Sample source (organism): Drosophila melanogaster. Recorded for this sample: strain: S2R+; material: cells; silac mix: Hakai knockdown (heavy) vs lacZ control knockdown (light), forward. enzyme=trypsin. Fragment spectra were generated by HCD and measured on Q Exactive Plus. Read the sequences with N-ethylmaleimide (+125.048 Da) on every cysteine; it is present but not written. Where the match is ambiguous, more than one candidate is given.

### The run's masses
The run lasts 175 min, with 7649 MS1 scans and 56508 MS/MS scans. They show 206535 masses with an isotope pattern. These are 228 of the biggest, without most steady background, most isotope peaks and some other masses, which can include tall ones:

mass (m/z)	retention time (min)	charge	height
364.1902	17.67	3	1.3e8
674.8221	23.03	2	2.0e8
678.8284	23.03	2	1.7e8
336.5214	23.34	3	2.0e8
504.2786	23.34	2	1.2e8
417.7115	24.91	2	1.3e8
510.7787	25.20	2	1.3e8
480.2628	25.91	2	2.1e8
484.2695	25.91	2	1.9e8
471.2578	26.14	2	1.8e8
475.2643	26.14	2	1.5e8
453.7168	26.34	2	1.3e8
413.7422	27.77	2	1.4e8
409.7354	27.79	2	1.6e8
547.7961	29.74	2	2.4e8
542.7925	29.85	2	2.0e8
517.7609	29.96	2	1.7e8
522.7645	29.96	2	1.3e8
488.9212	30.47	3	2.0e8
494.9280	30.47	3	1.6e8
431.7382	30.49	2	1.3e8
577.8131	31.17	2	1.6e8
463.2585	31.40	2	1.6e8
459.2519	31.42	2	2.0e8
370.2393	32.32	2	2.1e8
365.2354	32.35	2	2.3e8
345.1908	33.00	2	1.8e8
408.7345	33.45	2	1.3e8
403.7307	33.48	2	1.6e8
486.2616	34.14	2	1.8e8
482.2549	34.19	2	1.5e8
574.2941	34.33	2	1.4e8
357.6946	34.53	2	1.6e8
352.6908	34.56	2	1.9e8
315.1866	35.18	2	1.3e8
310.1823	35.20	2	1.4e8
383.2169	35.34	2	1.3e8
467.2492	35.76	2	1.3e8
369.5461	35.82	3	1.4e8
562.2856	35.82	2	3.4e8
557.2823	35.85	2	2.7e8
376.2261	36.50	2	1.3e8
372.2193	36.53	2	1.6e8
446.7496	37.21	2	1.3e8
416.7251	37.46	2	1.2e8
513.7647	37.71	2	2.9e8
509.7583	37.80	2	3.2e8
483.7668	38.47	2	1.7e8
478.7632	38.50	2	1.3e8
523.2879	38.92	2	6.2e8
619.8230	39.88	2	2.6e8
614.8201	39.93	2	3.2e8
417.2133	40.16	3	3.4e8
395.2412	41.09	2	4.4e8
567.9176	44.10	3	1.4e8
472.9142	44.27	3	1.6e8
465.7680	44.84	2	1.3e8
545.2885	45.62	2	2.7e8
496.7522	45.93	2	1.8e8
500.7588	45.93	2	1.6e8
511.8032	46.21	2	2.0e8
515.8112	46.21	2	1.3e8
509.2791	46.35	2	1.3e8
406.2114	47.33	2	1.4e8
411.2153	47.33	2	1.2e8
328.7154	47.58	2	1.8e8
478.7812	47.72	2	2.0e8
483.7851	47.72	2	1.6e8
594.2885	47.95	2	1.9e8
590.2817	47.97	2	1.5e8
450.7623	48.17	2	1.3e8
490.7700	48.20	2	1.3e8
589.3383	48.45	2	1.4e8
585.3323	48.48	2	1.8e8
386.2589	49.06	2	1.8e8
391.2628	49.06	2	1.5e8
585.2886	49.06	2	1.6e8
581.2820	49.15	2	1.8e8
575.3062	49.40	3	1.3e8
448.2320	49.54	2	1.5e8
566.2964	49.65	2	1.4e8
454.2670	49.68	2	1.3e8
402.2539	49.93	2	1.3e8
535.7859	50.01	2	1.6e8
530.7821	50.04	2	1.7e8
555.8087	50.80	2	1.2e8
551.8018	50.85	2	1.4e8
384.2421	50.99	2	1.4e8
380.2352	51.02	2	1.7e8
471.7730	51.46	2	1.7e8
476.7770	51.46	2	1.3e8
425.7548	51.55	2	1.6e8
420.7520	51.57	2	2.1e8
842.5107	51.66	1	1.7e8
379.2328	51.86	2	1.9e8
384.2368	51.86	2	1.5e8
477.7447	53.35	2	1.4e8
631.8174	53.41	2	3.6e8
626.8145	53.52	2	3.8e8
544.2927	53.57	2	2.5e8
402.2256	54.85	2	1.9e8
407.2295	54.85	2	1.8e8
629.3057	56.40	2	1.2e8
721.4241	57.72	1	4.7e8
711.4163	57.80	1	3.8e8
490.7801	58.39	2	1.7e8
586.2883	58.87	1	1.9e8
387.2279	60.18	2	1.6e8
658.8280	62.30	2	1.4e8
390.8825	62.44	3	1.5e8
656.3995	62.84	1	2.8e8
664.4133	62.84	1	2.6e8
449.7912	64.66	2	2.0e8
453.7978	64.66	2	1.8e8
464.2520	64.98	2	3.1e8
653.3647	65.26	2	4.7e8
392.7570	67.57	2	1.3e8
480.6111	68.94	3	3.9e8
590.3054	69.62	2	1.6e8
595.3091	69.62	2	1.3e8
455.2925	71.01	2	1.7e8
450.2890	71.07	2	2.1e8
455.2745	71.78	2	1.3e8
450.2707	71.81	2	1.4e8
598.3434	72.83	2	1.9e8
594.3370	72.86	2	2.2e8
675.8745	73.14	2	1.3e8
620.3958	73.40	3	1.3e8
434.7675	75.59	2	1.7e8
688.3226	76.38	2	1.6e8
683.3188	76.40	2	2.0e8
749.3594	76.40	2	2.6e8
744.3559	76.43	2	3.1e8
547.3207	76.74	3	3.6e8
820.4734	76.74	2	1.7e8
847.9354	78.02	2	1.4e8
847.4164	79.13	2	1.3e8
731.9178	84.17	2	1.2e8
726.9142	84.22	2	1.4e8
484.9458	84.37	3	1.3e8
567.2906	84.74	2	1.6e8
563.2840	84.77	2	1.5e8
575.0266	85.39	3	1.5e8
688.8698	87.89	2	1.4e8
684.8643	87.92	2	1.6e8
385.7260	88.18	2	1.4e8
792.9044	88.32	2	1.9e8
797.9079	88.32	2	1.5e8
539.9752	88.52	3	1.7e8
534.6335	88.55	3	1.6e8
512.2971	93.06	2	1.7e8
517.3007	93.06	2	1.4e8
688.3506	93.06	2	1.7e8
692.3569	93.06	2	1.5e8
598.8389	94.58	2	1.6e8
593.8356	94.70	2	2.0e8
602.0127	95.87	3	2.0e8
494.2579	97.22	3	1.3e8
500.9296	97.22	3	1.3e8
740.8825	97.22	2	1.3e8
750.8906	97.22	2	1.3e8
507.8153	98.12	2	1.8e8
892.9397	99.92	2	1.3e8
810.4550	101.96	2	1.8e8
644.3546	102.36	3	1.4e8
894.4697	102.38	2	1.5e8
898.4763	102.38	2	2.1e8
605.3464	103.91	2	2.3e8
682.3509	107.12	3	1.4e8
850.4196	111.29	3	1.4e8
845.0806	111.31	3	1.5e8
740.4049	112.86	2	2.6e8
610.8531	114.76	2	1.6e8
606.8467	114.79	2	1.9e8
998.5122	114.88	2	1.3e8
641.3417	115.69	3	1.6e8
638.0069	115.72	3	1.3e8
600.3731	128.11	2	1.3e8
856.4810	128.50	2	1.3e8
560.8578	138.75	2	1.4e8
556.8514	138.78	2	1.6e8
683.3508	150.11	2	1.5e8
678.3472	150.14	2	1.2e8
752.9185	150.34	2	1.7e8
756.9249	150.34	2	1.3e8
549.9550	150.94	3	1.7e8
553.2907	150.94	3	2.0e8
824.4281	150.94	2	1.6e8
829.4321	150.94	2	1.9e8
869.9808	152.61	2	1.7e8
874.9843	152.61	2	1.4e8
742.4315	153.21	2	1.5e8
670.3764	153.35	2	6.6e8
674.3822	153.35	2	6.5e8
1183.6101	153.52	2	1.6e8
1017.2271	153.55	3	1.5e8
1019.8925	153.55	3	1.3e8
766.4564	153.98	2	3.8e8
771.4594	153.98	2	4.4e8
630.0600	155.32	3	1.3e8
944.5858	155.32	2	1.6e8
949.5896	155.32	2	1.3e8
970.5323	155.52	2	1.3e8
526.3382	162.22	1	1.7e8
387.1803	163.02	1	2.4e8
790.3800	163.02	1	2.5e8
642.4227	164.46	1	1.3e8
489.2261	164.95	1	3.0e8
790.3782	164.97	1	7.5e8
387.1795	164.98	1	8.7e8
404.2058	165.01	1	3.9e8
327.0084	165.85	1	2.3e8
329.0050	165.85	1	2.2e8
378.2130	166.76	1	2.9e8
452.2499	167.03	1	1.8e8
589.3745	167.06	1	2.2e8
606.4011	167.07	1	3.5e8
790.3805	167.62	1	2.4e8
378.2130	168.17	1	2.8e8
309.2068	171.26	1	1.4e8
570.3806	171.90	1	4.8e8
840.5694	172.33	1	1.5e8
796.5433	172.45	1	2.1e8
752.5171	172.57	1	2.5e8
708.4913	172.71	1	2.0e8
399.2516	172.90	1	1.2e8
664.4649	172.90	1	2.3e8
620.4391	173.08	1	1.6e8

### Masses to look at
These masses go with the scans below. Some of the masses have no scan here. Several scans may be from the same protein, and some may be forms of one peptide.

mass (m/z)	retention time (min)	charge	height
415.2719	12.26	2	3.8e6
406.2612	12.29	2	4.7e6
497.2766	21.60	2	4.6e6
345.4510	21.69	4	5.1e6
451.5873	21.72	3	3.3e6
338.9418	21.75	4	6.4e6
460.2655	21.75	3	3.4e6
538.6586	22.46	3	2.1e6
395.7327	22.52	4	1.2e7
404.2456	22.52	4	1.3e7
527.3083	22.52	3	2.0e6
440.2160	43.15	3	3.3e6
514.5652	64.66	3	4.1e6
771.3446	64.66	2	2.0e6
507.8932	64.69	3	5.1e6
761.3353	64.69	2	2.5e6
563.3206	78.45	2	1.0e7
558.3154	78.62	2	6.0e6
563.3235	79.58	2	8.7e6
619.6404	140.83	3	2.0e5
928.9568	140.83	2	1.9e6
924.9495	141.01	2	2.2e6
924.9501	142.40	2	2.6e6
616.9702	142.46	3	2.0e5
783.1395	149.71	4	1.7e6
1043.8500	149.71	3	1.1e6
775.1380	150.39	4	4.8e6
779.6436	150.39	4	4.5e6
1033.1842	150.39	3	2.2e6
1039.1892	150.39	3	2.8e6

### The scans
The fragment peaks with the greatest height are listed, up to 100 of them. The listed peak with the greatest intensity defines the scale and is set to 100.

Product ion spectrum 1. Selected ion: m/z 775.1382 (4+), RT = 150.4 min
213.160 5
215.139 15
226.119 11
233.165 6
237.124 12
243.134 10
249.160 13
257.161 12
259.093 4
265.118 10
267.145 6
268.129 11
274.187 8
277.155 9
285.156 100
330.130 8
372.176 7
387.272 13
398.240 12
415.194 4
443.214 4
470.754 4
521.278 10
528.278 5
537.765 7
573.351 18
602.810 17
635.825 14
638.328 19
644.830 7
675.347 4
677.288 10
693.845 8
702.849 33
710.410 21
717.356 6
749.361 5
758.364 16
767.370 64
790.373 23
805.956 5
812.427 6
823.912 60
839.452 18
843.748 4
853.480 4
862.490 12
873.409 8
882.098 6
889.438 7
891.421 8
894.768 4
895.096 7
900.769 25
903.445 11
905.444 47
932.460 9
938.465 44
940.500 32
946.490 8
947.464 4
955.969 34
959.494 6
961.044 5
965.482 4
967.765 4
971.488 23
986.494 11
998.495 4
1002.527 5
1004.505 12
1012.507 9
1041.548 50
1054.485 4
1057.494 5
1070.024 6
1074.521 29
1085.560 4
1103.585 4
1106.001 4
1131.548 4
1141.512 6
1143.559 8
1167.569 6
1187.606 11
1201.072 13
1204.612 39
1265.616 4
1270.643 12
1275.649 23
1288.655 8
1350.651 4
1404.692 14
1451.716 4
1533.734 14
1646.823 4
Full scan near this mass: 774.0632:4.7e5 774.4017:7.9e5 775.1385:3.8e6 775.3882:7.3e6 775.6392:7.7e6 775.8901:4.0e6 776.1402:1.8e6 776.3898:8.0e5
Best hit: NAVIGNKDFDLTYLEEAYTTEHWLVR, probability 99%
Protein: dolichyl-diphosphooligosaccharide--protein glycotransferase (Stt3B, Q7KN63)
Annotated peaks: 213.160 = VI internal, 215.139 = LT internal, 237.124 = TY-28 internal, 243.134 = LE internal, 249.160 = YL-28 internal, 257.161 = a3, 259.093 = EE internal, 265.118 = TY internal, 267.145 = b3-18, 268.129 = b3-17, 274.187 = y2, 277.155 = YL internal, 285.156 = b3, 330.130 = EEA internal, 372.176 = LEE internal, 387.272 = y3, 398.240 = b4, 415.194 = GNKD internal, 443.214 = LEEA internal, 470.754 = y7^2, 521.278 = y8^2, 537.765 = b10^2, 573.351 = y4, 602.810 = y9^2, 635.825 = b12-18^2, 638.328 = y10^2, 644.830 = b12^2, 675.347 = y16^3, 693.845 = y11-18^2, 702.849 = y11^2, 710.410 = y5, 717.356 = b13-18^2, 758.364 = y12-18^2, 767.370 = y12^2, 812.427 = b8, 823.912 = y13^2, 839.452 = y6, 843.748 = y20^3, 900.769 = y22^3, 905.444 = y14^2, 938.465 = y23^3, 940.500 = y7, 947.464 = b17^2, 955.969 = y15^2, 959.494 = b9, 971.488 = y24^3, 1012.507 = y16^2, 1041.548 = y8, 1057.494 = b10-17, 1070.024 = y17^2, 1074.521 = b10, 1143.559 = y18^2, 1187.606 = b11, 1201.072 = y19^2, 1204.612 = y9, 1270.643 = b12-18, 1275.649 = y10, 1288.655 = b12, 1350.651 = y22^2, 1404.692 = y11, 1451.716 = b13, 1533.734 = y12, 1646.823 = y13

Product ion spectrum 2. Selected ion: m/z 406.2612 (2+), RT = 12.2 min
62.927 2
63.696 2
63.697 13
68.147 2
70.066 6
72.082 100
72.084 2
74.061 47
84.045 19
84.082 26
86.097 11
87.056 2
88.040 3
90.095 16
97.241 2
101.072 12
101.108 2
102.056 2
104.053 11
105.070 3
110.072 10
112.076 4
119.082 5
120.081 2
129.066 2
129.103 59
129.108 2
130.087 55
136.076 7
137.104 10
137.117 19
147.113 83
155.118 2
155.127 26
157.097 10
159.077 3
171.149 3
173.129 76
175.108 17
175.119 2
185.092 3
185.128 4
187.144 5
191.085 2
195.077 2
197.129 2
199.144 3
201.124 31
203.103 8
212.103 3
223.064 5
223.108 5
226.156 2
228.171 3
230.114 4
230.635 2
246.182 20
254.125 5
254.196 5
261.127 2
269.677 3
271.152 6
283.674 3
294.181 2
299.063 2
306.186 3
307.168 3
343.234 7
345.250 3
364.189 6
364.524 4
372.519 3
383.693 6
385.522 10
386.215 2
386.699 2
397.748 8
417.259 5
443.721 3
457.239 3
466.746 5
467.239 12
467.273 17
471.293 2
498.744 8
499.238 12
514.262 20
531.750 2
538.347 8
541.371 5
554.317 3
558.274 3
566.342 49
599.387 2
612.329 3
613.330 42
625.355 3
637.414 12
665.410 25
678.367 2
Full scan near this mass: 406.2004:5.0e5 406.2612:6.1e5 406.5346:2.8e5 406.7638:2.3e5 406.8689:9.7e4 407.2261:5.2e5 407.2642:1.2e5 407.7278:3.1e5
Best hit: NRPVVVK, probability 85%; none of these, probability 15%
Protein: dolichyl-diphosphooligosaccharide--protein glycotransferase (Stt3B, Q7KN63)
Annotated peaks: 70.066 = imm P, 72.082 = imm V, 84.082 = imm K-17, 87.056 = a1, 101.108 = imm K, 129.103 = y1-18, 130.087 = y1-17, 147.113 = y1, 228.171 = y2-18, 246.182 = y2, 254.125 = b2-17, 271.152 = b2, 283.674 = b5^2, 345.250 = y3, 397.748 = precursor-17^2, 467.273 = b4, 538.347 = a5, 541.371 = y5, 566.342 = b5, 637.414 = a6, 665.410 = b6

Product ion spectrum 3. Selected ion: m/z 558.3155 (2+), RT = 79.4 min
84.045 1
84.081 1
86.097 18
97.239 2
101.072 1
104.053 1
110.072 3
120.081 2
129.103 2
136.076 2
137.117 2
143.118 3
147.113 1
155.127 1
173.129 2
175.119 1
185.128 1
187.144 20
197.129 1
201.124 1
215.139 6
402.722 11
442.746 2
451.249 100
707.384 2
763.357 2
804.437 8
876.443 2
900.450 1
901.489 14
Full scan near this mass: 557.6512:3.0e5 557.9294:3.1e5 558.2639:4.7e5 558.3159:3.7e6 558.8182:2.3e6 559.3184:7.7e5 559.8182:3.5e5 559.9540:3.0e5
Best hit: TIPPANFISR, probability 90%
Protein: dolichyl-diphosphooligosaccharide--protein glycotransferase (Stt3B, Q7KN63)
Annotated peaks: 86.097 = imm L/I, 120.081 = imm F, 173.129 = IS-28 internal, 175.119 = y1, 187.144 = a2, 197.129 = b2-18, 201.124 = IS internal, 215.139 = b2, 402.722 = y7^2, 451.249 = y8^2, 707.384 = y6, 804.437 = y7, 901.489 = y8

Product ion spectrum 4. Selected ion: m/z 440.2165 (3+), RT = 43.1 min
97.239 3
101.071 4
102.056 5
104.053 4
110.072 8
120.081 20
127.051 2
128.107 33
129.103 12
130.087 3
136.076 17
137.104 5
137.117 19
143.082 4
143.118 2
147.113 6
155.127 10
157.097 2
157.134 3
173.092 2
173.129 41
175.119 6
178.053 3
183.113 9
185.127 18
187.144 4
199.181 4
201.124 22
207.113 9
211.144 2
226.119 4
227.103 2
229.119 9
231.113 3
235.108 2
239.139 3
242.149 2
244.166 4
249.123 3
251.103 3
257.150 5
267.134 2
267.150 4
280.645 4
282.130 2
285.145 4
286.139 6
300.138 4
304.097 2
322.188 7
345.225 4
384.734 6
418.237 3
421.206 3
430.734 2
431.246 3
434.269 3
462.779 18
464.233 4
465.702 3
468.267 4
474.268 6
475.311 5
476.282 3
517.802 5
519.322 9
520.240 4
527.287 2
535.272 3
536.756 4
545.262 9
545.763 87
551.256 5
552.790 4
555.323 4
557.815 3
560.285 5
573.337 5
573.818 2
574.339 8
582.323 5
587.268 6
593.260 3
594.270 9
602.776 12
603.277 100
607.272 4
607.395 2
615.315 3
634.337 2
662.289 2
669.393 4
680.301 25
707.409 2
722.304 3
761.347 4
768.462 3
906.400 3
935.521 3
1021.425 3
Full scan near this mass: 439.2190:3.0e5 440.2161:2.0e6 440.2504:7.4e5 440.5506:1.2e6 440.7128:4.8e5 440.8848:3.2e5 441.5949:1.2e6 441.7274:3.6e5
Best hit: LDYR[+10.0083]GPSGYDR[+10.0083], probability 99%
Protein: dolichyl-diphosphooligosaccharide--protein glycotransferase (Stt3B, Q7KN63)
Annotated peaks: 136.076 = imm Y, 185.127 = y1, 201.124 = a2, 229.119 = b2, 464.233 = y8^2, 520.240 = y4, 536.756 = y9-18^2, 545.763 = y9^2, 594.270 = y10-18^2, 603.277 = y10^2, 607.272 = y5, 615.315 = b5, 761.347 = y7

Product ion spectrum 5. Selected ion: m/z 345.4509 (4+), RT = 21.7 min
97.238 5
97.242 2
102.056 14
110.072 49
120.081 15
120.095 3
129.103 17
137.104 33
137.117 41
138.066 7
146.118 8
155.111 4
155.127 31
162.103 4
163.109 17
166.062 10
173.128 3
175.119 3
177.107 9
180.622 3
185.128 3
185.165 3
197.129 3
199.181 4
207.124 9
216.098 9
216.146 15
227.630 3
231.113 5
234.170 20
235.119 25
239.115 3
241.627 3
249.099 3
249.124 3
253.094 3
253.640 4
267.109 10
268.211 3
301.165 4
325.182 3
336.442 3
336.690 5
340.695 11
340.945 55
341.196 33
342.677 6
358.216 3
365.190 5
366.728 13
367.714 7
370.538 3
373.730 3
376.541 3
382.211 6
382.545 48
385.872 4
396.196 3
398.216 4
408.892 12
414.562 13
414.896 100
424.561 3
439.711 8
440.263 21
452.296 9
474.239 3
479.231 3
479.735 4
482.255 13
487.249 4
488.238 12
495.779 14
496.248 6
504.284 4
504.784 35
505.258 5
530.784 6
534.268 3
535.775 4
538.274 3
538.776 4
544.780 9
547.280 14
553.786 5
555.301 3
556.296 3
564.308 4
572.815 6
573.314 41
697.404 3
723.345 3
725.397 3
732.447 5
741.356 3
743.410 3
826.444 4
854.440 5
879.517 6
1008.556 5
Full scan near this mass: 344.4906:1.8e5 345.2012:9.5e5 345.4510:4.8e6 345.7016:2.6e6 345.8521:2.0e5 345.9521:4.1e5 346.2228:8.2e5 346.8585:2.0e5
Best hit: K[+8.0142]PHEFNR[+10.0083]PSLK[+8.0142], probability 99%
Protein: dolichyl-diphosphooligosaccharide--protein glycotransferase (Stt3B, Q7KN63)
Annotated peaks: 102.056 = imm E, 110.072 = imm H, 120.081 = imm F, 137.117 = y1-18, 155.127 = y1, 207.124 = PH-28 internal, 234.170 = b2, 235.119 = PH internal, 239.115 = HE-28 internal, 249.099 = HE-18 internal, 267.109 = HE internal, 268.211 = y2, 340.945 = precursor-18^4, 341.196 = precursor-17^4, 358.216 = y6-17^2, 366.728 = y6^2, 382.545 = y9^3, 408.892 = b10^3, 414.896 = y10^3, 440.263 = y7^2, 452.296 = y4, 482.255 = b4-18, 495.779 = y8-18^2, 504.784 = y8^2, 556.296 = b9^2, 564.308 = y9-18^2, 573.314 = y9^2, 732.447 = y6, 879.517 = y7, 1008.556 = y8

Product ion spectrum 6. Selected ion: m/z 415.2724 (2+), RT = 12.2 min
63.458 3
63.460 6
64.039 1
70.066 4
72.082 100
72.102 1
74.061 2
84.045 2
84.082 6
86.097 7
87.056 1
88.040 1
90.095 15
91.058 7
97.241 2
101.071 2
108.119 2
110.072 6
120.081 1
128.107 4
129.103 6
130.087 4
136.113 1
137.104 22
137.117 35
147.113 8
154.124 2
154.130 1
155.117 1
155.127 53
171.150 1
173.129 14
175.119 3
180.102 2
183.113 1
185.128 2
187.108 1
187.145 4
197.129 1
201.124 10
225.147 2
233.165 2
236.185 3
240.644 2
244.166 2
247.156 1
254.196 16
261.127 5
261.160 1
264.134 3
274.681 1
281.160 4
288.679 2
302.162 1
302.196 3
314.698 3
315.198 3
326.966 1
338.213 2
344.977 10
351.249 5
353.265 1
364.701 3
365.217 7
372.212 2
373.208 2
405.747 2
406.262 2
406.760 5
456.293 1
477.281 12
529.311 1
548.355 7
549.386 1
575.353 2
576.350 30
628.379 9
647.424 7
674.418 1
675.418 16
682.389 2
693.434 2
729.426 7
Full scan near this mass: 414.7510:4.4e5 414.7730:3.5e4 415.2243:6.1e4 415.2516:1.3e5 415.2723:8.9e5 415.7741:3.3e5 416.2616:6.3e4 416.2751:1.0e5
Best hit: NR[+10.0083]PVVVK[+8.0142], probability 90%
Protein: dolichyl-diphosphooligosaccharide--protein glycotransferase (Stt3B, Q7KN63)
Annotated peaks: 70.066 = imm P, 72.082 = imm V, 87.056 = a1, 137.117 = y1-18, 155.127 = y1, 197.129 = PV internal, 236.185 = y2-18, 254.196 = y2, 264.134 = b2-17, 281.160 = b2, 288.679 = b5^2, 338.213 = b6^2, 353.265 = y3, 406.760 = precursor-17^2, 477.281 = b4, 548.355 = a5, 549.386 = y5, 576.350 = b5, 647.424 = a6, 675.418 = b6

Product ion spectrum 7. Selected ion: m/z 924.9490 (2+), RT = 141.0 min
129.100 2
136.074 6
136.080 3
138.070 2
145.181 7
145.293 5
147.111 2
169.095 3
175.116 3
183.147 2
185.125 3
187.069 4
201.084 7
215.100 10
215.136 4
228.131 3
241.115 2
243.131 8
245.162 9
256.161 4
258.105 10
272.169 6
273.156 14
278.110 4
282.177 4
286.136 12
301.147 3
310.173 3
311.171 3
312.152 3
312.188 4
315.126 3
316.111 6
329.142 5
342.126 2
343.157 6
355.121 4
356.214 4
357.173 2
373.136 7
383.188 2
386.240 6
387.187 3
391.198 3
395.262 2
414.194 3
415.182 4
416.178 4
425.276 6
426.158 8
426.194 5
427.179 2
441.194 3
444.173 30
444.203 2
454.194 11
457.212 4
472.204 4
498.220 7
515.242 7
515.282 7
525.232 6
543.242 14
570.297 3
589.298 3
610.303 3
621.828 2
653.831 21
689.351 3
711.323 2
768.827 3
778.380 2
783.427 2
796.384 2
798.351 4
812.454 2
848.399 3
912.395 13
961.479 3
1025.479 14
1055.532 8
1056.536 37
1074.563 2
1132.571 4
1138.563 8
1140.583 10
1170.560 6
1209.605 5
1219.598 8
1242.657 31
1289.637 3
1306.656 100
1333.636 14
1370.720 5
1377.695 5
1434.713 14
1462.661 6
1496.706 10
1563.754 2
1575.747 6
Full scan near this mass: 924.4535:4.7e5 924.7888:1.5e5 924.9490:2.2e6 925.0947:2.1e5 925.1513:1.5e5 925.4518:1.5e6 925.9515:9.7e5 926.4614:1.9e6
Best hit: VDAEGAPALLNCLM[+15.9949]YK, probability 99%
Protein: dolichyl-diphosphooligosaccharide--protein glycotransferase (Stt3B, Q7KN63)
Annotated peaks: 136.074 = imm Y, 147.111 = y1, 215.100 = b2, 286.136 = b3, 310.173 = y2, 373.136 = DAEG internal, 387.187 = a4, 415.182 = b4, 454.194 = b5-18, 457.212 = y3, 472.204 = b5, 515.242 = a6, 525.232 = b6-18, 543.242 = b6, 570.297 = y4, 621.828 = y10-64^2, 653.831 = y10^2, 689.351 = y11^2, 711.323 = b8, 798.351 = y5, 848.399 = y6-64, 912.395 = y6, 961.479 = y7-64, 1025.479 = y7, 1074.563 = y8-64, 1138.563 = y8, 1209.605 = y9, 1242.657 = y10-64, 1289.637 = y10-17, 1306.656 = y10, 1370.720 = y12-64, 1377.695 = y11, 1434.713 = y12, 1563.754 = y13

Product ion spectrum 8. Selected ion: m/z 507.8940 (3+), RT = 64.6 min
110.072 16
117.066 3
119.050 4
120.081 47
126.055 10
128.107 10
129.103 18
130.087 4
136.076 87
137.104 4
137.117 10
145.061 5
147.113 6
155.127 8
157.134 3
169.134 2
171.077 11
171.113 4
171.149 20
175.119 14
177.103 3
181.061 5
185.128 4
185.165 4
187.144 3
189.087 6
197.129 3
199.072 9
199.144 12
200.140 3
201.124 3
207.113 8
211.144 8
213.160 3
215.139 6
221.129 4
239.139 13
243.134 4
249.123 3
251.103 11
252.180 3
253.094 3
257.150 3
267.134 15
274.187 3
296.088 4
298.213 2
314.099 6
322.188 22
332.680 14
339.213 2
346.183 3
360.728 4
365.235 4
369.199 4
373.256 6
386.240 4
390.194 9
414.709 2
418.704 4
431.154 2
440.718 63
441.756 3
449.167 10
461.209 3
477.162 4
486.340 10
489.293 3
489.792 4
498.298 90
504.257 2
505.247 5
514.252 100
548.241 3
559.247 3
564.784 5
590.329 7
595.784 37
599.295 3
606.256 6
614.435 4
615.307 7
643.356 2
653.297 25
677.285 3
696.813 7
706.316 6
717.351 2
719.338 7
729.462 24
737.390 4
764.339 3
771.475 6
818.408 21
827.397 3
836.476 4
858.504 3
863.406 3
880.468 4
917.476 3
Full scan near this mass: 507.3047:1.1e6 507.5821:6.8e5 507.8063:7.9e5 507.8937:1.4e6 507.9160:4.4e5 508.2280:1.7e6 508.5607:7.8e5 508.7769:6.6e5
Best hit: ESDYFTDRGEFR, probability 99%
Protein: dolichyl-diphosphooligosaccharide--protein glycotransferase (Stt3B, Q7KN63)
Annotated peaks: 120.081 = imm F, 136.076 = imm Y, 175.119 = y1, 189.087 = a2, 199.072 = b2-18, 221.129 = FT-28 internal, 249.123 = FT internal, 314.099 = b3-18, 322.188 = y2, 332.680 = y5^2, 390.194 = y6^2, 440.718 = y7^2, 477.162 = b4-18, 505.247 = y8-18^2, 514.252 = y8^2, 595.784 = y9^2, 653.297 = y10^2, 696.813 = y11^2, 863.406 = y7-17

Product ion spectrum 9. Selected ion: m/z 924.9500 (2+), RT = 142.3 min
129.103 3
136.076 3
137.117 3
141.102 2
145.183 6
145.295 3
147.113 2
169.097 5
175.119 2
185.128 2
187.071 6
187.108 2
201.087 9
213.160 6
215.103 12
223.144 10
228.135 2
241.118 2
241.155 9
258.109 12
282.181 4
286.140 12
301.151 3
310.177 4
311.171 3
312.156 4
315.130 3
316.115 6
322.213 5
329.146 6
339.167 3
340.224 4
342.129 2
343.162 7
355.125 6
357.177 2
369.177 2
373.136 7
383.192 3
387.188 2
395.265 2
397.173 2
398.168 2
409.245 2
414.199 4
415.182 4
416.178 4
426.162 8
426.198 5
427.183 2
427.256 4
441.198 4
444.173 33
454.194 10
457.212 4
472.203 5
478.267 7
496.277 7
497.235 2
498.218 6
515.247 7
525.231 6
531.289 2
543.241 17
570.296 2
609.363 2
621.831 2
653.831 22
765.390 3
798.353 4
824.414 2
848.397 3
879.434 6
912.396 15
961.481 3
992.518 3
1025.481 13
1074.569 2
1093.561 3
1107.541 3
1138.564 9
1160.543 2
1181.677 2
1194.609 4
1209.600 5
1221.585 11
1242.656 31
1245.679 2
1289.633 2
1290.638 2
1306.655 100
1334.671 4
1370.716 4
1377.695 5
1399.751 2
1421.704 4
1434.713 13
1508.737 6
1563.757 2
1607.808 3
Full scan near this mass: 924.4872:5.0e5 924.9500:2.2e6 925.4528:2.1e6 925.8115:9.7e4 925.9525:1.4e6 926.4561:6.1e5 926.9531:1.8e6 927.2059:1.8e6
The same precursor as scan 7. Recurring here: that scan's y7, y8, y9, y10, y10^2, y11, y12 and y13.
Best hit: VDAEGAPALLNCLM[+15.9949]YK, probability 99%
Protein: dolichyl-diphosphooligosaccharide--protein glycotransferase (Stt3B, Q7KN63)
Annotated peaks: 129.103 = y1-18, 136.076 = imm Y, 141.102 = AP-28 internal, 147.113 = y1, 169.097 = AP internal, 185.128 = AL internal, 187.071 = DA internal, 187.108 = a2, 201.087 = AE internal, 215.103 = b2, 228.135 = LN internal, 258.109 = AEG internal, 282.181 = PAL internal, 286.140 = b3, 310.177 = y2, 316.115 = DAE internal, 329.146 = AEGA internal, 373.136 = DAEG internal, 387.188 = a4, 395.265 = PALL internal, 397.173 = b4-18, 415.182 = b4, 454.194 = b5-18, 457.212 = y3, 472.203 = b5, 515.247 = a6, 525.231 = b6-18, 543.241 = b6, 570.296 = y4, 621.831 = y10-64^2, 653.831 = y10^2, 798.353 = y5, 824.414 = b9, 848.397 = y6-64, 912.396 = y6, 961.481 = y7-64, 1025.481 = y7, 1074.569 = y8-64, 1138.564 = y8, 1209.600 = y9, 1242.656 = y10-64, 1289.633 = y10-17, 1290.638 = y10-17+i, 1306.655 = y10, 1370.716 = y12-64, 1377.695 = y11, 1434.713 = y12, 1563.757 = y13

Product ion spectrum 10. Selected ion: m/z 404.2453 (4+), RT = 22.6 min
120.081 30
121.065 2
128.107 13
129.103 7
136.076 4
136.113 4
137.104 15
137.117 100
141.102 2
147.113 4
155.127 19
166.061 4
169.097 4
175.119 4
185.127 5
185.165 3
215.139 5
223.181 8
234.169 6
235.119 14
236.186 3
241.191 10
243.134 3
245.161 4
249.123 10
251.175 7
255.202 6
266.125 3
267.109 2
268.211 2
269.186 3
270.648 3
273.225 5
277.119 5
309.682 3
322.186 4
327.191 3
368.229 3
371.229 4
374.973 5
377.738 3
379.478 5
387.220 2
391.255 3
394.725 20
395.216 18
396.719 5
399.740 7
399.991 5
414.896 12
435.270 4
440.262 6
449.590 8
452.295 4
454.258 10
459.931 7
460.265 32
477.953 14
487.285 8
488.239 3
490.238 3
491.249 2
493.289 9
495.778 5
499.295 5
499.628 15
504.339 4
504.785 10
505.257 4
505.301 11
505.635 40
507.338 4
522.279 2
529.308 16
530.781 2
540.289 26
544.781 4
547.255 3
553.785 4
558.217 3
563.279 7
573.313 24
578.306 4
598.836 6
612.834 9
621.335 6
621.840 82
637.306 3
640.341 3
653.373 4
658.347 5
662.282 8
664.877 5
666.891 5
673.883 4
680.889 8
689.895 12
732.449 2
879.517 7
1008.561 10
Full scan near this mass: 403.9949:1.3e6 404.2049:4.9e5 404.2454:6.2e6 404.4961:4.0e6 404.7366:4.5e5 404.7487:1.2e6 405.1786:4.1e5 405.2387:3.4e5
Against scan 5, the neutral mass is about 235.18 Da heavier. Recurring here: that scan's y4, y6, y7, y7^2, y8, y8^2, y9^2 and y10^3. Moved by the same mass, divided by the ion's charge: that scan's b9^2 to 673.883 (b11^2 here), b10^3 to 487.285 (b12^3 here).
Best hit: VK[+8.0142]K[+8.0142]PHEFNR[+10.0083]PSLK[+8.0142], probability 99%
Protein: dolichyl-diphosphooligosaccharide--protein glycotransferase (Stt3B, Q7KN63)
Annotated peaks: 120.081 = imm F, 137.117 = y1-18, 155.127 = y1, 236.186 = b2, 268.211 = y2, 368.229 = b6^2, 371.229 = K[+8.0142]PH internal, 379.478 = y12^4, 399.740 = precursor-18^4, 399.991 = precursor-17^4, 414.896 = y10^3, 435.270 = y4-17, 440.262 = y7^2, 449.590 = b11^3, 452.295 = y4, 460.265 = y11^3, 487.285 = b12^3, 495.778 = y8-18^2, 504.785 = y8^2, 505.635 = y12^3, 507.338 = K[+8.0142]K[+8.0142]PH internal, 573.313 = y9^2, 612.834 = y10-18^2, 621.840 = y10^2, 664.877 = b11-18^2, 673.883 = b11^2, 680.889 = y11-18^2, 689.895 = y11^2, 732.449 = y6, 879.517 = y7, 1008.561 = y8

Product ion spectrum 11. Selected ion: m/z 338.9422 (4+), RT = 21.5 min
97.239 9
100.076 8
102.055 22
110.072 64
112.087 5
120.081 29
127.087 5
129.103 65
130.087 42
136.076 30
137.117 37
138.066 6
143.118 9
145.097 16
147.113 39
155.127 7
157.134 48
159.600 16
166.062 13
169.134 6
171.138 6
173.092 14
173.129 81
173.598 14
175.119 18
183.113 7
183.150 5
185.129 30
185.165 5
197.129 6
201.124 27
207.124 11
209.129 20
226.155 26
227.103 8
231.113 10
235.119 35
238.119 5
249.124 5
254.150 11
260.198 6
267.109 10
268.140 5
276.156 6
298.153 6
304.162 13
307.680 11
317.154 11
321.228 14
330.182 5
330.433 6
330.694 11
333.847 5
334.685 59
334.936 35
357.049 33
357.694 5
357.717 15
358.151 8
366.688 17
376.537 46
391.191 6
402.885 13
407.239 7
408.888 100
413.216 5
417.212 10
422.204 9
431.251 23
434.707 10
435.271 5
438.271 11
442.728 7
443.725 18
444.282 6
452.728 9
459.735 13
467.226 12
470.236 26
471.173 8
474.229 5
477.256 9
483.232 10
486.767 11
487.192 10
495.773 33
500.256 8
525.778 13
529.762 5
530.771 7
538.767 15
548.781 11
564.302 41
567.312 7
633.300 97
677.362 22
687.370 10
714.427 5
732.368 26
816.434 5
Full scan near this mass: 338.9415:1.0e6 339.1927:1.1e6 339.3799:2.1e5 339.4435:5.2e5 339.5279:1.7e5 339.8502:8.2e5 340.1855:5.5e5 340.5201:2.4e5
Best hit: KPHEFNRPSLK, probability 99%
Protein: dolichyl-diphosphooligosaccharide--protein glycotransferase (Stt3B, Q7KN63)
Annotated peaks: 102.055 = imm E, 110.072 = imm H, 112.087 = imm R-17, 120.081 = imm F, 129.103 = y1-18, 130.087 = y1-17, 147.113 = y1, 173.598 = b3-17^2, 209.129 = b2-17, 226.155 = b2, 238.119 = b4-17^2, 260.198 = y2, 334.685 = precursor-17^4, 334.936 = precursor-17^4+i, 357.717 = y6^2, 376.537 = y9^3, 402.885 = b10^3, 408.888 = y10^3, 431.251 = y7^2, 444.282 = y4, 486.767 = y8-18^2, 495.773 = y8^2, 538.767 = b9-17^2, 564.302 = y9^2, 714.427 = y6
Further peaks fit a co-eluting peptide: LATVYGHEK/3 at m/z 339.85, with 185.129 = b2, 276.156 = y2, 413.216 = y3, 470.236 = y4, 633.300 = y5, 732.368 = y6

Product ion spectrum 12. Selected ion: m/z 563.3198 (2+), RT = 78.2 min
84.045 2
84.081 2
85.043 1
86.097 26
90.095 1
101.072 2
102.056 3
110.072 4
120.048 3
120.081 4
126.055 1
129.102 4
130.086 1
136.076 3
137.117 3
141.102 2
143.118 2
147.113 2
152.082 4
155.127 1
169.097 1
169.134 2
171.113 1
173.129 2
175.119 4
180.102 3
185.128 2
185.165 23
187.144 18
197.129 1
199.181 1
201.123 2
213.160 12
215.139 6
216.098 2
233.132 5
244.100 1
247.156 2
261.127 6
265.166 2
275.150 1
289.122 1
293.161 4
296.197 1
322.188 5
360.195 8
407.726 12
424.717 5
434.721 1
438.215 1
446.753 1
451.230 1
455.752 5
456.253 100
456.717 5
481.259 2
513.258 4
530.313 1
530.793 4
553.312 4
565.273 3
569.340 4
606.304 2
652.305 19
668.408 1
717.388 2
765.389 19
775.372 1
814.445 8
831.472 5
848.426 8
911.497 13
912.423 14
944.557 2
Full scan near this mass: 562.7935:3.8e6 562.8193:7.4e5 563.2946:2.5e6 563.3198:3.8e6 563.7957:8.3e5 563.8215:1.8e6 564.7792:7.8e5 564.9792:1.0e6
Best hit: TIPPANFISR[+10.0083], probability 45%; none of these, probability 55%
Protein: dolichyl-diphosphooligosaccharide--protein glycotransferase (Stt3B, Q7KN63), if the peptide is right
Annotated peaks: 86.097 = imm L/I, 120.081 = imm F, 141.102 = PA-28 internal, 169.097 = PA internal, 173.129 = IS-28 internal, 185.128 = y1, 187.144 = a2, 197.129 = b2-18, 201.123 = IS internal, 215.139 = b2, 407.726 = y7^2, 456.253 = y8^2, 717.388 = y6, 814.445 = y7, 911.497 = y8

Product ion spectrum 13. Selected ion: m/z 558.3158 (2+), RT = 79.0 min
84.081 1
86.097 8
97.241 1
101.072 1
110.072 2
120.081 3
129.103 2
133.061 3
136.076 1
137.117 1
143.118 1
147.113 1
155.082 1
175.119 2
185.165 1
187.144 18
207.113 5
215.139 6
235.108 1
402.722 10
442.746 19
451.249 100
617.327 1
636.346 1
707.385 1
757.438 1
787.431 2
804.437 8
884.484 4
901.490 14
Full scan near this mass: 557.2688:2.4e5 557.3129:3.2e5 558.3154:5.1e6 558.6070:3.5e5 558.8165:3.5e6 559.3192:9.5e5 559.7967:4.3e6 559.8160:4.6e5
Same precursor as scan 3 and at about the same time. The peaks in common include that scan's b2, y1, y6, y7, y7^2, y8 and y8^2.
Best hit: TIPPANFISR, probability 99%
Protein: dolichyl-diphosphooligosaccharide--protein glycotransferase (Stt3B, Q7KN63)
Annotated peaks: 86.097 = imm L/I, 120.081 = imm F, 175.119 = y1, 187.144 = a2, 215.139 = b2, 402.722 = y7^2, 451.249 = y8^2, 636.346 = y5, 707.385 = y6, 804.437 = y7, 901.490 = y8

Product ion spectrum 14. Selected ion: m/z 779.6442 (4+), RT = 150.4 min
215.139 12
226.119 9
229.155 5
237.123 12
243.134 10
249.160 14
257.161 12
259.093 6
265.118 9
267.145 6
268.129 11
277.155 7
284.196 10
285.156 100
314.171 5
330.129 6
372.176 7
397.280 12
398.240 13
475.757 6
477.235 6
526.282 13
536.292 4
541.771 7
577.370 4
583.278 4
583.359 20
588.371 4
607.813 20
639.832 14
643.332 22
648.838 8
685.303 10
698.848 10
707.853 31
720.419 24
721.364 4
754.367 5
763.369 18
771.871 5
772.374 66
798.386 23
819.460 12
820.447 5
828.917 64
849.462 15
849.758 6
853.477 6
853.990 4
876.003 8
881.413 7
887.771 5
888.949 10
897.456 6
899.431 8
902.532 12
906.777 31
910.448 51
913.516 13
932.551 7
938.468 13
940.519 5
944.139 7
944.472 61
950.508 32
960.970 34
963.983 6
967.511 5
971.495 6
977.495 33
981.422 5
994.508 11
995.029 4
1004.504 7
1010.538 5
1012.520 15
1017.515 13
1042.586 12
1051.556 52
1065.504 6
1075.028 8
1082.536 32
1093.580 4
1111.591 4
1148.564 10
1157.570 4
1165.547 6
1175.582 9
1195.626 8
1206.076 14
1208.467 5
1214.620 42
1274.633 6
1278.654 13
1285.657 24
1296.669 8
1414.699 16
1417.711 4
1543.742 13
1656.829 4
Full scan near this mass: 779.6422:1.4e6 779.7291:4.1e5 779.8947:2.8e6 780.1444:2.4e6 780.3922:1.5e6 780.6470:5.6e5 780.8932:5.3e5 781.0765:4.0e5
Against scan 1, this peptide measures about 18.02 Da heavier. Shared peaks include scan 1's b3 and b4. Moved by the same mass, divided by the ion's charge: scan 1's y20^3 to 849.758, y22^3 to 906.777, y23^3 to 944.472, y24^3 to 977.495.
Best hit: NAVIGNK[+8.0142]DFDLTYLEEAYTTEHWLVR[+10.0083], probability 99%
Protein: dolichyl-diphosphooligosaccharide--protein glycotransferase (Stt3B, Q7KN63)
Annotated peaks: 215.139 = LT internal, 237.123 = TY-28 internal, 243.134 = LE internal, 249.160 = YL-28 internal, 257.161 = a3, 259.093 = EE internal, 265.118 = TY internal, 267.145 = b3-18, 268.129 = b3-17, 277.155 = YL internal, 284.196 = y2, 285.156 = b3, 330.129 = EEA internal, 372.176 = LEE internal, 397.280 = y3, 398.240 = b4, 475.757 = y7^2, 477.235 = FDLT internal, 526.282 = y8^2, 541.771 = b10^2, 583.359 = y4, 607.813 = y9^2, 639.832 = b12-18^2, 643.332 = y10^2, 648.838 = b12^2, 698.848 = y11-18^2, 707.853 = y11^2, 720.419 = y5, 721.364 = b13-18^2, 763.369 = y12-18^2, 772.374 = y12^2, 820.447 = b8, 828.917 = y13^2, 849.462 = y6, 849.758 = y20^3, 887.771 = y21^3, 906.777 = y22^3, 910.448 = y14^2, 944.472 = y23^3, 950.508 = y7, 960.970 = y15^2, 967.511 = b9, 977.495 = y24^3, 1017.515 = y16^2, 1051.556 = y8, 1065.504 = b10-17, 1075.028 = y17^2, 1082.536 = b10, 1148.564 = y18^2, 1195.626 = b11, 1206.076 = y19^2, 1214.620 = y9, 1278.654 = b12-18, 1285.657 = y10, 1296.669 = b12, 1414.699 = y11, 1543.742 = y12, 1656.829 = y13

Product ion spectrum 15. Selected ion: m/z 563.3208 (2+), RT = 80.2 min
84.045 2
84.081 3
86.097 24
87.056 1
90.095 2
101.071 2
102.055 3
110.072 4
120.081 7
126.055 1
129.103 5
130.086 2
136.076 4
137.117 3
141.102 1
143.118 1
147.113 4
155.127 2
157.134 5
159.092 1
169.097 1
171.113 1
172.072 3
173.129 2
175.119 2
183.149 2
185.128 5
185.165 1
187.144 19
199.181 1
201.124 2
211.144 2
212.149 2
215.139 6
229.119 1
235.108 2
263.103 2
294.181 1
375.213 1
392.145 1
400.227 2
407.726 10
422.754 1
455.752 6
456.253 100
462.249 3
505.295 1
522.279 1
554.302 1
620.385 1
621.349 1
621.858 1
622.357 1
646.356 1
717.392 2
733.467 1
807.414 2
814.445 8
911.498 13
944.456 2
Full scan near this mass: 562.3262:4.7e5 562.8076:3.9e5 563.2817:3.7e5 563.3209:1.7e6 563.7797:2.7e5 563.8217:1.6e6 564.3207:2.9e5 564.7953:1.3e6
Relative to scan 13, the neutral mass is about 10.01 Da heavier. Recurring here: that scan's b2. Shifted by that mass, divided by the ion's charge: that scan's y1 to 185.128, y5 to 646.356, y6 to 717.392, y7 to 814.445, y7^2 to 407.726.
Best hit: TIPPANFISR[+10.0083], probability 99%
Protein: dolichyl-diphosphooligosaccharide--protein glycotransferase (Stt3B, Q7KN63)
Annotated peaks: 86.097 = imm L/I, 87.056 = imm N, 120.081 = imm F, 141.102 = PA-28 internal, 169.097 = PA internal, 173.129 = IS-28 internal, 183.149 = IP-28 internal, 185.128 = y1, 187.144 = a2, 201.124 = IS internal, 211.144 = IP internal, 215.139 = b2, 294.181 = b3-18, 407.726 = y7^2, 456.253 = y8^2, 646.356 = y5, 717.392 = y6, 814.445 = y7, 911.498 = y8

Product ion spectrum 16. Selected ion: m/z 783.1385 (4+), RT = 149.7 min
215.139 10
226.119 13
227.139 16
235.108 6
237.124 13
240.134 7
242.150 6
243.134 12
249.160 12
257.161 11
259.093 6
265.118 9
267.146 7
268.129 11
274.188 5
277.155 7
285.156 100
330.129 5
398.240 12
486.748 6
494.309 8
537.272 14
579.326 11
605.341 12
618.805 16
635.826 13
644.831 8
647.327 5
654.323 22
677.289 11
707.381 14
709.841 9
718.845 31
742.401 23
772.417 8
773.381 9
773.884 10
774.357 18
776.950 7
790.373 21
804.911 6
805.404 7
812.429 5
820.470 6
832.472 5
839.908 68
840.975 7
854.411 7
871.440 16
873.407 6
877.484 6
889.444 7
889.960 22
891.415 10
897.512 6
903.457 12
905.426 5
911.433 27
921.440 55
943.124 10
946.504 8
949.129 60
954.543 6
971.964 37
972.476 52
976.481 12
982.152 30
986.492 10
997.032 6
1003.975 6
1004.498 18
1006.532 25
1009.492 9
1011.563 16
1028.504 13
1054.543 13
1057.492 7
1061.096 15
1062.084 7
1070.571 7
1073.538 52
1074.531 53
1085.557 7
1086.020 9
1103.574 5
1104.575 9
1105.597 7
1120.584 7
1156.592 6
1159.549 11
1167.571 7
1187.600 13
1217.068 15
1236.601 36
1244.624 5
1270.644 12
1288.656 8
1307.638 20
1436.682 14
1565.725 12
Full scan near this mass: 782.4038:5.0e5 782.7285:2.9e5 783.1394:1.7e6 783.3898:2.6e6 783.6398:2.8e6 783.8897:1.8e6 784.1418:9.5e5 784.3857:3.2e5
Relative to scan 1, this peptide measures about 32.00 Da heavier. Recurring here: that scan's b3, b4, b8, b10, b11, b12, b12^2 and y2. Moved by the same mass, divided by the ion's charge: scan 1's y4 to 605.341, y5 to 742.401, y6 to 871.440, y7^2 to 486.748, y8 to 1073.538.
Best hit: NAVIGNKDFDLTYLEEAYTTEHW[+31.9898]LVR, probability 85%; none of these, probability 15%
Protein: dolichyl-diphosphooligosaccharide--protein glycotransferase (Stt3B, Q7KN63)
Annotated peaks: 215.139 = LT internal, 235.108 = AY internal, 237.124 = TY-28 internal, 243.134 = LE internal, 249.160 = YL-28 internal, 257.161 = a3, 259.093 = EE internal, 265.118 = TY internal, 267.146 = b3-18, 268.129 = b3-17, 274.188 = y2, 277.155 = YL internal, 285.156 = b3, 330.129 = EEA internal, 398.240 = b4, 486.748 = y7^2, 537.272 = y8^2, 605.341 = y4, 618.805 = y9^2, 635.826 = b12-18^2, 644.831 = b12^2, 654.323 = y10^2, 709.841 = y11-18^2, 718.845 = y11^2, 742.401 = y5, 774.357 = y12-18^2, 812.429 = b8, 839.908 = y13^2, 854.411 = y20^3, 871.440 = y6, 911.433 = y22^3, 921.440 = y14^2, 949.129 = y23^3, 971.964 = y15^2, 982.152 = y24^3, 1028.504 = y16^2, 1057.492 = b10-17, 1073.538 = y8, 1074.531 = b10, 1086.020 = y17^2, 1159.549 = y18^2, 1187.600 = b11, 1217.068 = y19^2, 1236.601 = y9, 1270.644 = b12-18, 1288.656 = b12, 1307.638 = y10, 1436.682 = y11, 1565.725 = y12

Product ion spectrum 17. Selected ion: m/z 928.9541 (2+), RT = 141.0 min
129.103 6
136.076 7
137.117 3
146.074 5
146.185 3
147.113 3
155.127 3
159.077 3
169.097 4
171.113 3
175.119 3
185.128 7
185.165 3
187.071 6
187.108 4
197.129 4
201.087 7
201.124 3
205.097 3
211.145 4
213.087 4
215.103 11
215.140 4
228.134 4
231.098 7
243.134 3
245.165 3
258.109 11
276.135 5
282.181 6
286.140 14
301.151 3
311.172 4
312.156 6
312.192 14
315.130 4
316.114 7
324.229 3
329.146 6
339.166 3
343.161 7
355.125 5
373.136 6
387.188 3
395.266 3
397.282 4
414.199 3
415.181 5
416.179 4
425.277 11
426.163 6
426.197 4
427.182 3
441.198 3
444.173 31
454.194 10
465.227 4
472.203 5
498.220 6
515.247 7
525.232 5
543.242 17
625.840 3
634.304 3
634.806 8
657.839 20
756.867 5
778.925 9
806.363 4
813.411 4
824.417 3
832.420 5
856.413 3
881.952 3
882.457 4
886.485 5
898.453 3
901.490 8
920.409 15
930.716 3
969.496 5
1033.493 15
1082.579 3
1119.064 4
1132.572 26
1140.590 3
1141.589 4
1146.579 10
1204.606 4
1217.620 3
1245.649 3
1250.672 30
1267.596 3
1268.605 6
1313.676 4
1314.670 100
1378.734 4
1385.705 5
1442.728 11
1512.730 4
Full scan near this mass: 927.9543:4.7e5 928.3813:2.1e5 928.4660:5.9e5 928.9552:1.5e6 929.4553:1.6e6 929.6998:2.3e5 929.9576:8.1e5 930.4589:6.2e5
Against scan 9, the neutral mass is about 8.01 Da heavier. Shared peaks include scan 9's b2, b3, b4, b5, b6 and b9. Shifted by that mass: that scan's y1 to 155.127, y3 to 465.227, y5 to 806.363, y6 to 920.409, y7 to 1033.493.
Best hit: VDAEGAPALLNCLM[+15.9949]YK[+8.0142], probability 99%
Protein: dolichyl-diphosphooligosaccharide--protein glycotransferase (Stt3B, Q7KN63)
Annotated peaks: 136.076 = imm Y, 137.117 = y1-18, 155.127 = y1, 187.108 = a2, 215.103 = b2, 258.109 = AEG internal, 282.181 = PAL internal, 286.140 = b3, 316.114 = DAE internal, 329.146 = AEGA internal, 373.136 = DAEG internal, 387.188 = a4, 395.266 = PALL internal, 415.181 = b4, 454.194 = b5-18, 465.227 = y3, 472.203 = b5, 515.247 = a6, 525.232 = b6-18, 543.242 = b6, 625.840 = y10-64^2, 657.839 = y10^2, 806.363 = y5, 824.417 = b9, 856.413 = y6-64, 920.409 = y6, 969.496 = y7-64, 1033.493 = y7, 1082.579 = y8-64, 1146.579 = y8, 1217.620 = y9, 1250.672 = y10-64, 1314.670 = y10, 1378.734 = y12-64, 1385.705 = y11, 1442.728 = y12

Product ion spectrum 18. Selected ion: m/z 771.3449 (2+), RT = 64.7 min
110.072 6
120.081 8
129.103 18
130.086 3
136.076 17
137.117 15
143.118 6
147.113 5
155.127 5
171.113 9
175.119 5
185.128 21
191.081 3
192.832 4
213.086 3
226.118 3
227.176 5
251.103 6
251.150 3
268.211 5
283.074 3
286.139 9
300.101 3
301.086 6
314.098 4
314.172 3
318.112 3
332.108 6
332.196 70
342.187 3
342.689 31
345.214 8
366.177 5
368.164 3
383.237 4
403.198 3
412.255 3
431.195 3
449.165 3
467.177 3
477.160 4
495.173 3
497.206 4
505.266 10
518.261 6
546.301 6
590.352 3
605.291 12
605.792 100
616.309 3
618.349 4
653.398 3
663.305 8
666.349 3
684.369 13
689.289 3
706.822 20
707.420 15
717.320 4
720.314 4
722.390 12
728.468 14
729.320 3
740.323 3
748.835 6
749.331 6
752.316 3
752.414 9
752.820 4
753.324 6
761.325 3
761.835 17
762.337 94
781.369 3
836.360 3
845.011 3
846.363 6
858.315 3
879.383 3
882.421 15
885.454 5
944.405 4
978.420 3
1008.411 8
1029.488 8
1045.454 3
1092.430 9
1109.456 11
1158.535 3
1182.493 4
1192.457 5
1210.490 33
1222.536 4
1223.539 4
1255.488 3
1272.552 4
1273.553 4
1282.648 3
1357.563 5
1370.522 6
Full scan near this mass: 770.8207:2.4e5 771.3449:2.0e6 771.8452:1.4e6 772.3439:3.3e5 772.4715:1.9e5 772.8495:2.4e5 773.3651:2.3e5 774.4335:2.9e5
Relative to scan 8, this peptide measures about 20.02 Da heavier. Moved by the same mass, divided by the ion's charge: that scan's y9^2 to 605.792, y10^2 to 663.305, y11^2 to 706.822.
Best hit: ESDYFTDR[+10.0083]GEFR[+10.0083], probability 99%
Protein: dolichyl-diphosphooligosaccharide--protein glycotransferase (Stt3B, Q7KN63)
Annotated peaks: 120.081 = imm F, 136.076 = imm Y, 185.128 = y1, 314.098 = b3-18, 332.108 = b3, 332.196 = y2, 467.177 = a4, 477.160 = b4-18, 495.173 = b4, 518.261 = y4, 605.792 = y9^2, 663.305 = y10^2, 684.369 = y5, 706.822 = y11^2, 762.337 = precursor-18^2, 858.315 = b7, 1182.493 = a10, 1210.490 = b10, 1357.563 = b11

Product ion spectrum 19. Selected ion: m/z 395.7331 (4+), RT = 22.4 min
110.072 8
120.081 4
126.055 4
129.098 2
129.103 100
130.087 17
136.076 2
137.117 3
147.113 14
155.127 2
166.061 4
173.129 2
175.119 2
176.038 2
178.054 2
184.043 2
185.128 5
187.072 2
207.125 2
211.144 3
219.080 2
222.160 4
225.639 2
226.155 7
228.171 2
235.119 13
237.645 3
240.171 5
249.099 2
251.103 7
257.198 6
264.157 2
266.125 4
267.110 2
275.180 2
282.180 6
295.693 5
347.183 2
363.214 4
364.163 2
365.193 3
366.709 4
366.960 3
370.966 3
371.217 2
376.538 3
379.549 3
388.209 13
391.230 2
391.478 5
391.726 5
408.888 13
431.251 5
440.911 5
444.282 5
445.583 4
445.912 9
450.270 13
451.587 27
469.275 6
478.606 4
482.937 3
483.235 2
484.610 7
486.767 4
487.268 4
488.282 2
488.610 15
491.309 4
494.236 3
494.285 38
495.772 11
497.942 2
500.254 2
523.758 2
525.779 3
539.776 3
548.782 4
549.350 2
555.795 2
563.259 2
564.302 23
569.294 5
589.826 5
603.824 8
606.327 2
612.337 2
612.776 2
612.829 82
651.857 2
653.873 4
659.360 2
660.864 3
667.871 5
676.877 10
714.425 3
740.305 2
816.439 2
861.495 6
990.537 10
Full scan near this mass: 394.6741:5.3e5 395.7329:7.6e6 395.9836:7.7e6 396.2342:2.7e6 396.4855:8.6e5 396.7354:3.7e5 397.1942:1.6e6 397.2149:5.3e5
Compared with scan 11, this peptide measures about 227.16 Da heavier. Recurring here: that scan's y1, y4, y6, y7^2, y8^2, y9^2, y9^3 and y10^3. Shifted by that mass, divided by the ion's charge: that scan's b10^3 to 478.606 (b12^3 here).
Best hit: VKKPHEFNRPSLK, probability 99%
Protein: dolichyl-diphosphooligosaccharide--protein glycotransferase (Stt3B, Q7KN63)
Annotated peaks: 110.072 = imm H, 120.081 = imm F, 129.103 = y1-18, 130.087 = y1-17, 147.113 = y1, 207.125 = PH-28 internal, 211.144 = b2-17, 226.155 = KP internal, 228.171 = b2, 235.119 = PH internal, 249.099 = HE-18 internal, 257.198 = KK internal, 267.110 = HE internal, 295.693 = b5^2, 363.214 = KPH internal, 364.163 = PHE internal, 370.966 = y12^4, 371.217 = y12^4+i, 376.538 = y9^3, 379.549 = b9^3, 391.230 = precursor-18^4, 391.478 = precursor-17^4, 391.726 = precursor-17^4+i, 408.888 = y10^3, 431.251 = y7^2, 440.911 = b11^3, 444.282 = y4, 451.587 = y11^3, 478.606 = b12^3, 486.767 = y8-18^2, 487.268 = y8-18^2+i, 491.309 = KKPH internal, 494.285 = y12^3, 495.772 = y8^2, 555.795 = y9-17^2, 564.302 = y9^2, 603.824 = y10-18^2, 612.829 = y10^2, 651.857 = b11-18^2, 660.864 = b11^2, 667.871 = y11-18^2, 676.877 = y11^2, 714.425 = y6, 861.495 = y7, 990.537 = y8

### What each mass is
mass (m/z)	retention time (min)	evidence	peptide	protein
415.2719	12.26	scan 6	NR[+10.0083]PVVVK[+8.0142]	Stt3B
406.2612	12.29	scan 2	NRPVVVK	Stt3B
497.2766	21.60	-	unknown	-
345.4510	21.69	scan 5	K[+8.0142]PHEFNR[+10.0083]PSLK[+8.0142]	Stt3B
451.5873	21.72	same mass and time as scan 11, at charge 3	KPHEFNRPSLK	Stt3B
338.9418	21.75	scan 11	KPHEFNRPSLK	Stt3B
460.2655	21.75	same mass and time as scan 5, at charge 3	K[+8.0142]PHEFNR[+10.0083]PSLK[+8.0142]	Stt3B
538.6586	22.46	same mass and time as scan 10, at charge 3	VK[+8.0142]K[+8.0142]PHEFNR[+10.0083]PSLK[+8.0142]	Stt3B
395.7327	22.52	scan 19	VKKPHEFNRPSLK	Stt3B
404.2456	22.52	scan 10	VK[+8.0142]K[+8.0142]PHEFNR[+10.0083]PSLK[+8.0142]	Stt3B
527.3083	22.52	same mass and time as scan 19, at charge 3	VKKPHEFNRPSLK	Stt3B
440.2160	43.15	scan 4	LDYR[+10.0083]GPSGYDR[+10.0083]	Stt3B
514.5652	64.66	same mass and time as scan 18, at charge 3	ESDYFTDR[+10.0083]GEFR[+10.0083]	Stt3B
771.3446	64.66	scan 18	ESDYFTDR[+10.0083]GEFR[+10.0083]	Stt3B
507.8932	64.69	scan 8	ESDYFTDRGEFR	Stt3B
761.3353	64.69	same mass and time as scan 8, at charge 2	ESDYFTDRGEFR	Stt3B
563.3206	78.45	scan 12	TIPPANFISR[+10.0083] (only a guess)	Stt3B, if the peptide is right
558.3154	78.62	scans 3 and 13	TIPPANFISR	Stt3B
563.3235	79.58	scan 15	TIPPANFISR[+10.0083]	Stt3B
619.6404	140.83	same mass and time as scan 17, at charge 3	VDAEGAPALLNCLM[+15.9949]YK[+8.0142]	Stt3B
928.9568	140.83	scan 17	VDAEGAPALLNCLM[+15.9949]YK[+8.0142]	Stt3B
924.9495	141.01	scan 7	VDAEGAPALLNCLM[+15.9949]YK	Stt3B
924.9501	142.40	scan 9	VDAEGAPALLNCLM[+15.9949]YK	Stt3B
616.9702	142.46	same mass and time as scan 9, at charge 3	VDAEGAPALLNCLM[+15.9949]YK	Stt3B
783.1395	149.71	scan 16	NAVIGNKDFDLTYLEEAYTTEHW[+31.9898]LVR	Stt3B
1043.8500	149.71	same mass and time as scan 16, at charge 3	NAVIGNKDFDLTYLEEAYTTEHW[+31.9898]LVR	Stt3B
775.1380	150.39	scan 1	NAVIGNKDFDLTYLEEAYTTEHWLVR	Stt3B
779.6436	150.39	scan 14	NAVIGNK[+8.0142]DFDLTYLEEAYTTEHWLVR[+10.0083]	Stt3B
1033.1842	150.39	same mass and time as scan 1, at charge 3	NAVIGNKDFDLTYLEEAYTTEHWLVR	Stt3B
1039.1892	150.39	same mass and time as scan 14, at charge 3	NAVIGNK[+8.0142]DFDLTYLEEAYTTEHWLVR[+10.0083]	Stt3B

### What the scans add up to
- Scans 1, 2, 3, 4, 5, 6, 7, 8, 9, 10, 11, 13, 14, 15, 16, 17, 18 and 19: 8 peptides of dolichyl-diphosphooligosaccharide--protein glycotransferase (Stt3B, Q7KN63). These scans cover residues 667-694, 705-715, 718-743, 747-759, 764-773 and 785-791 of its 797 residues. Scan 12 may belong here too.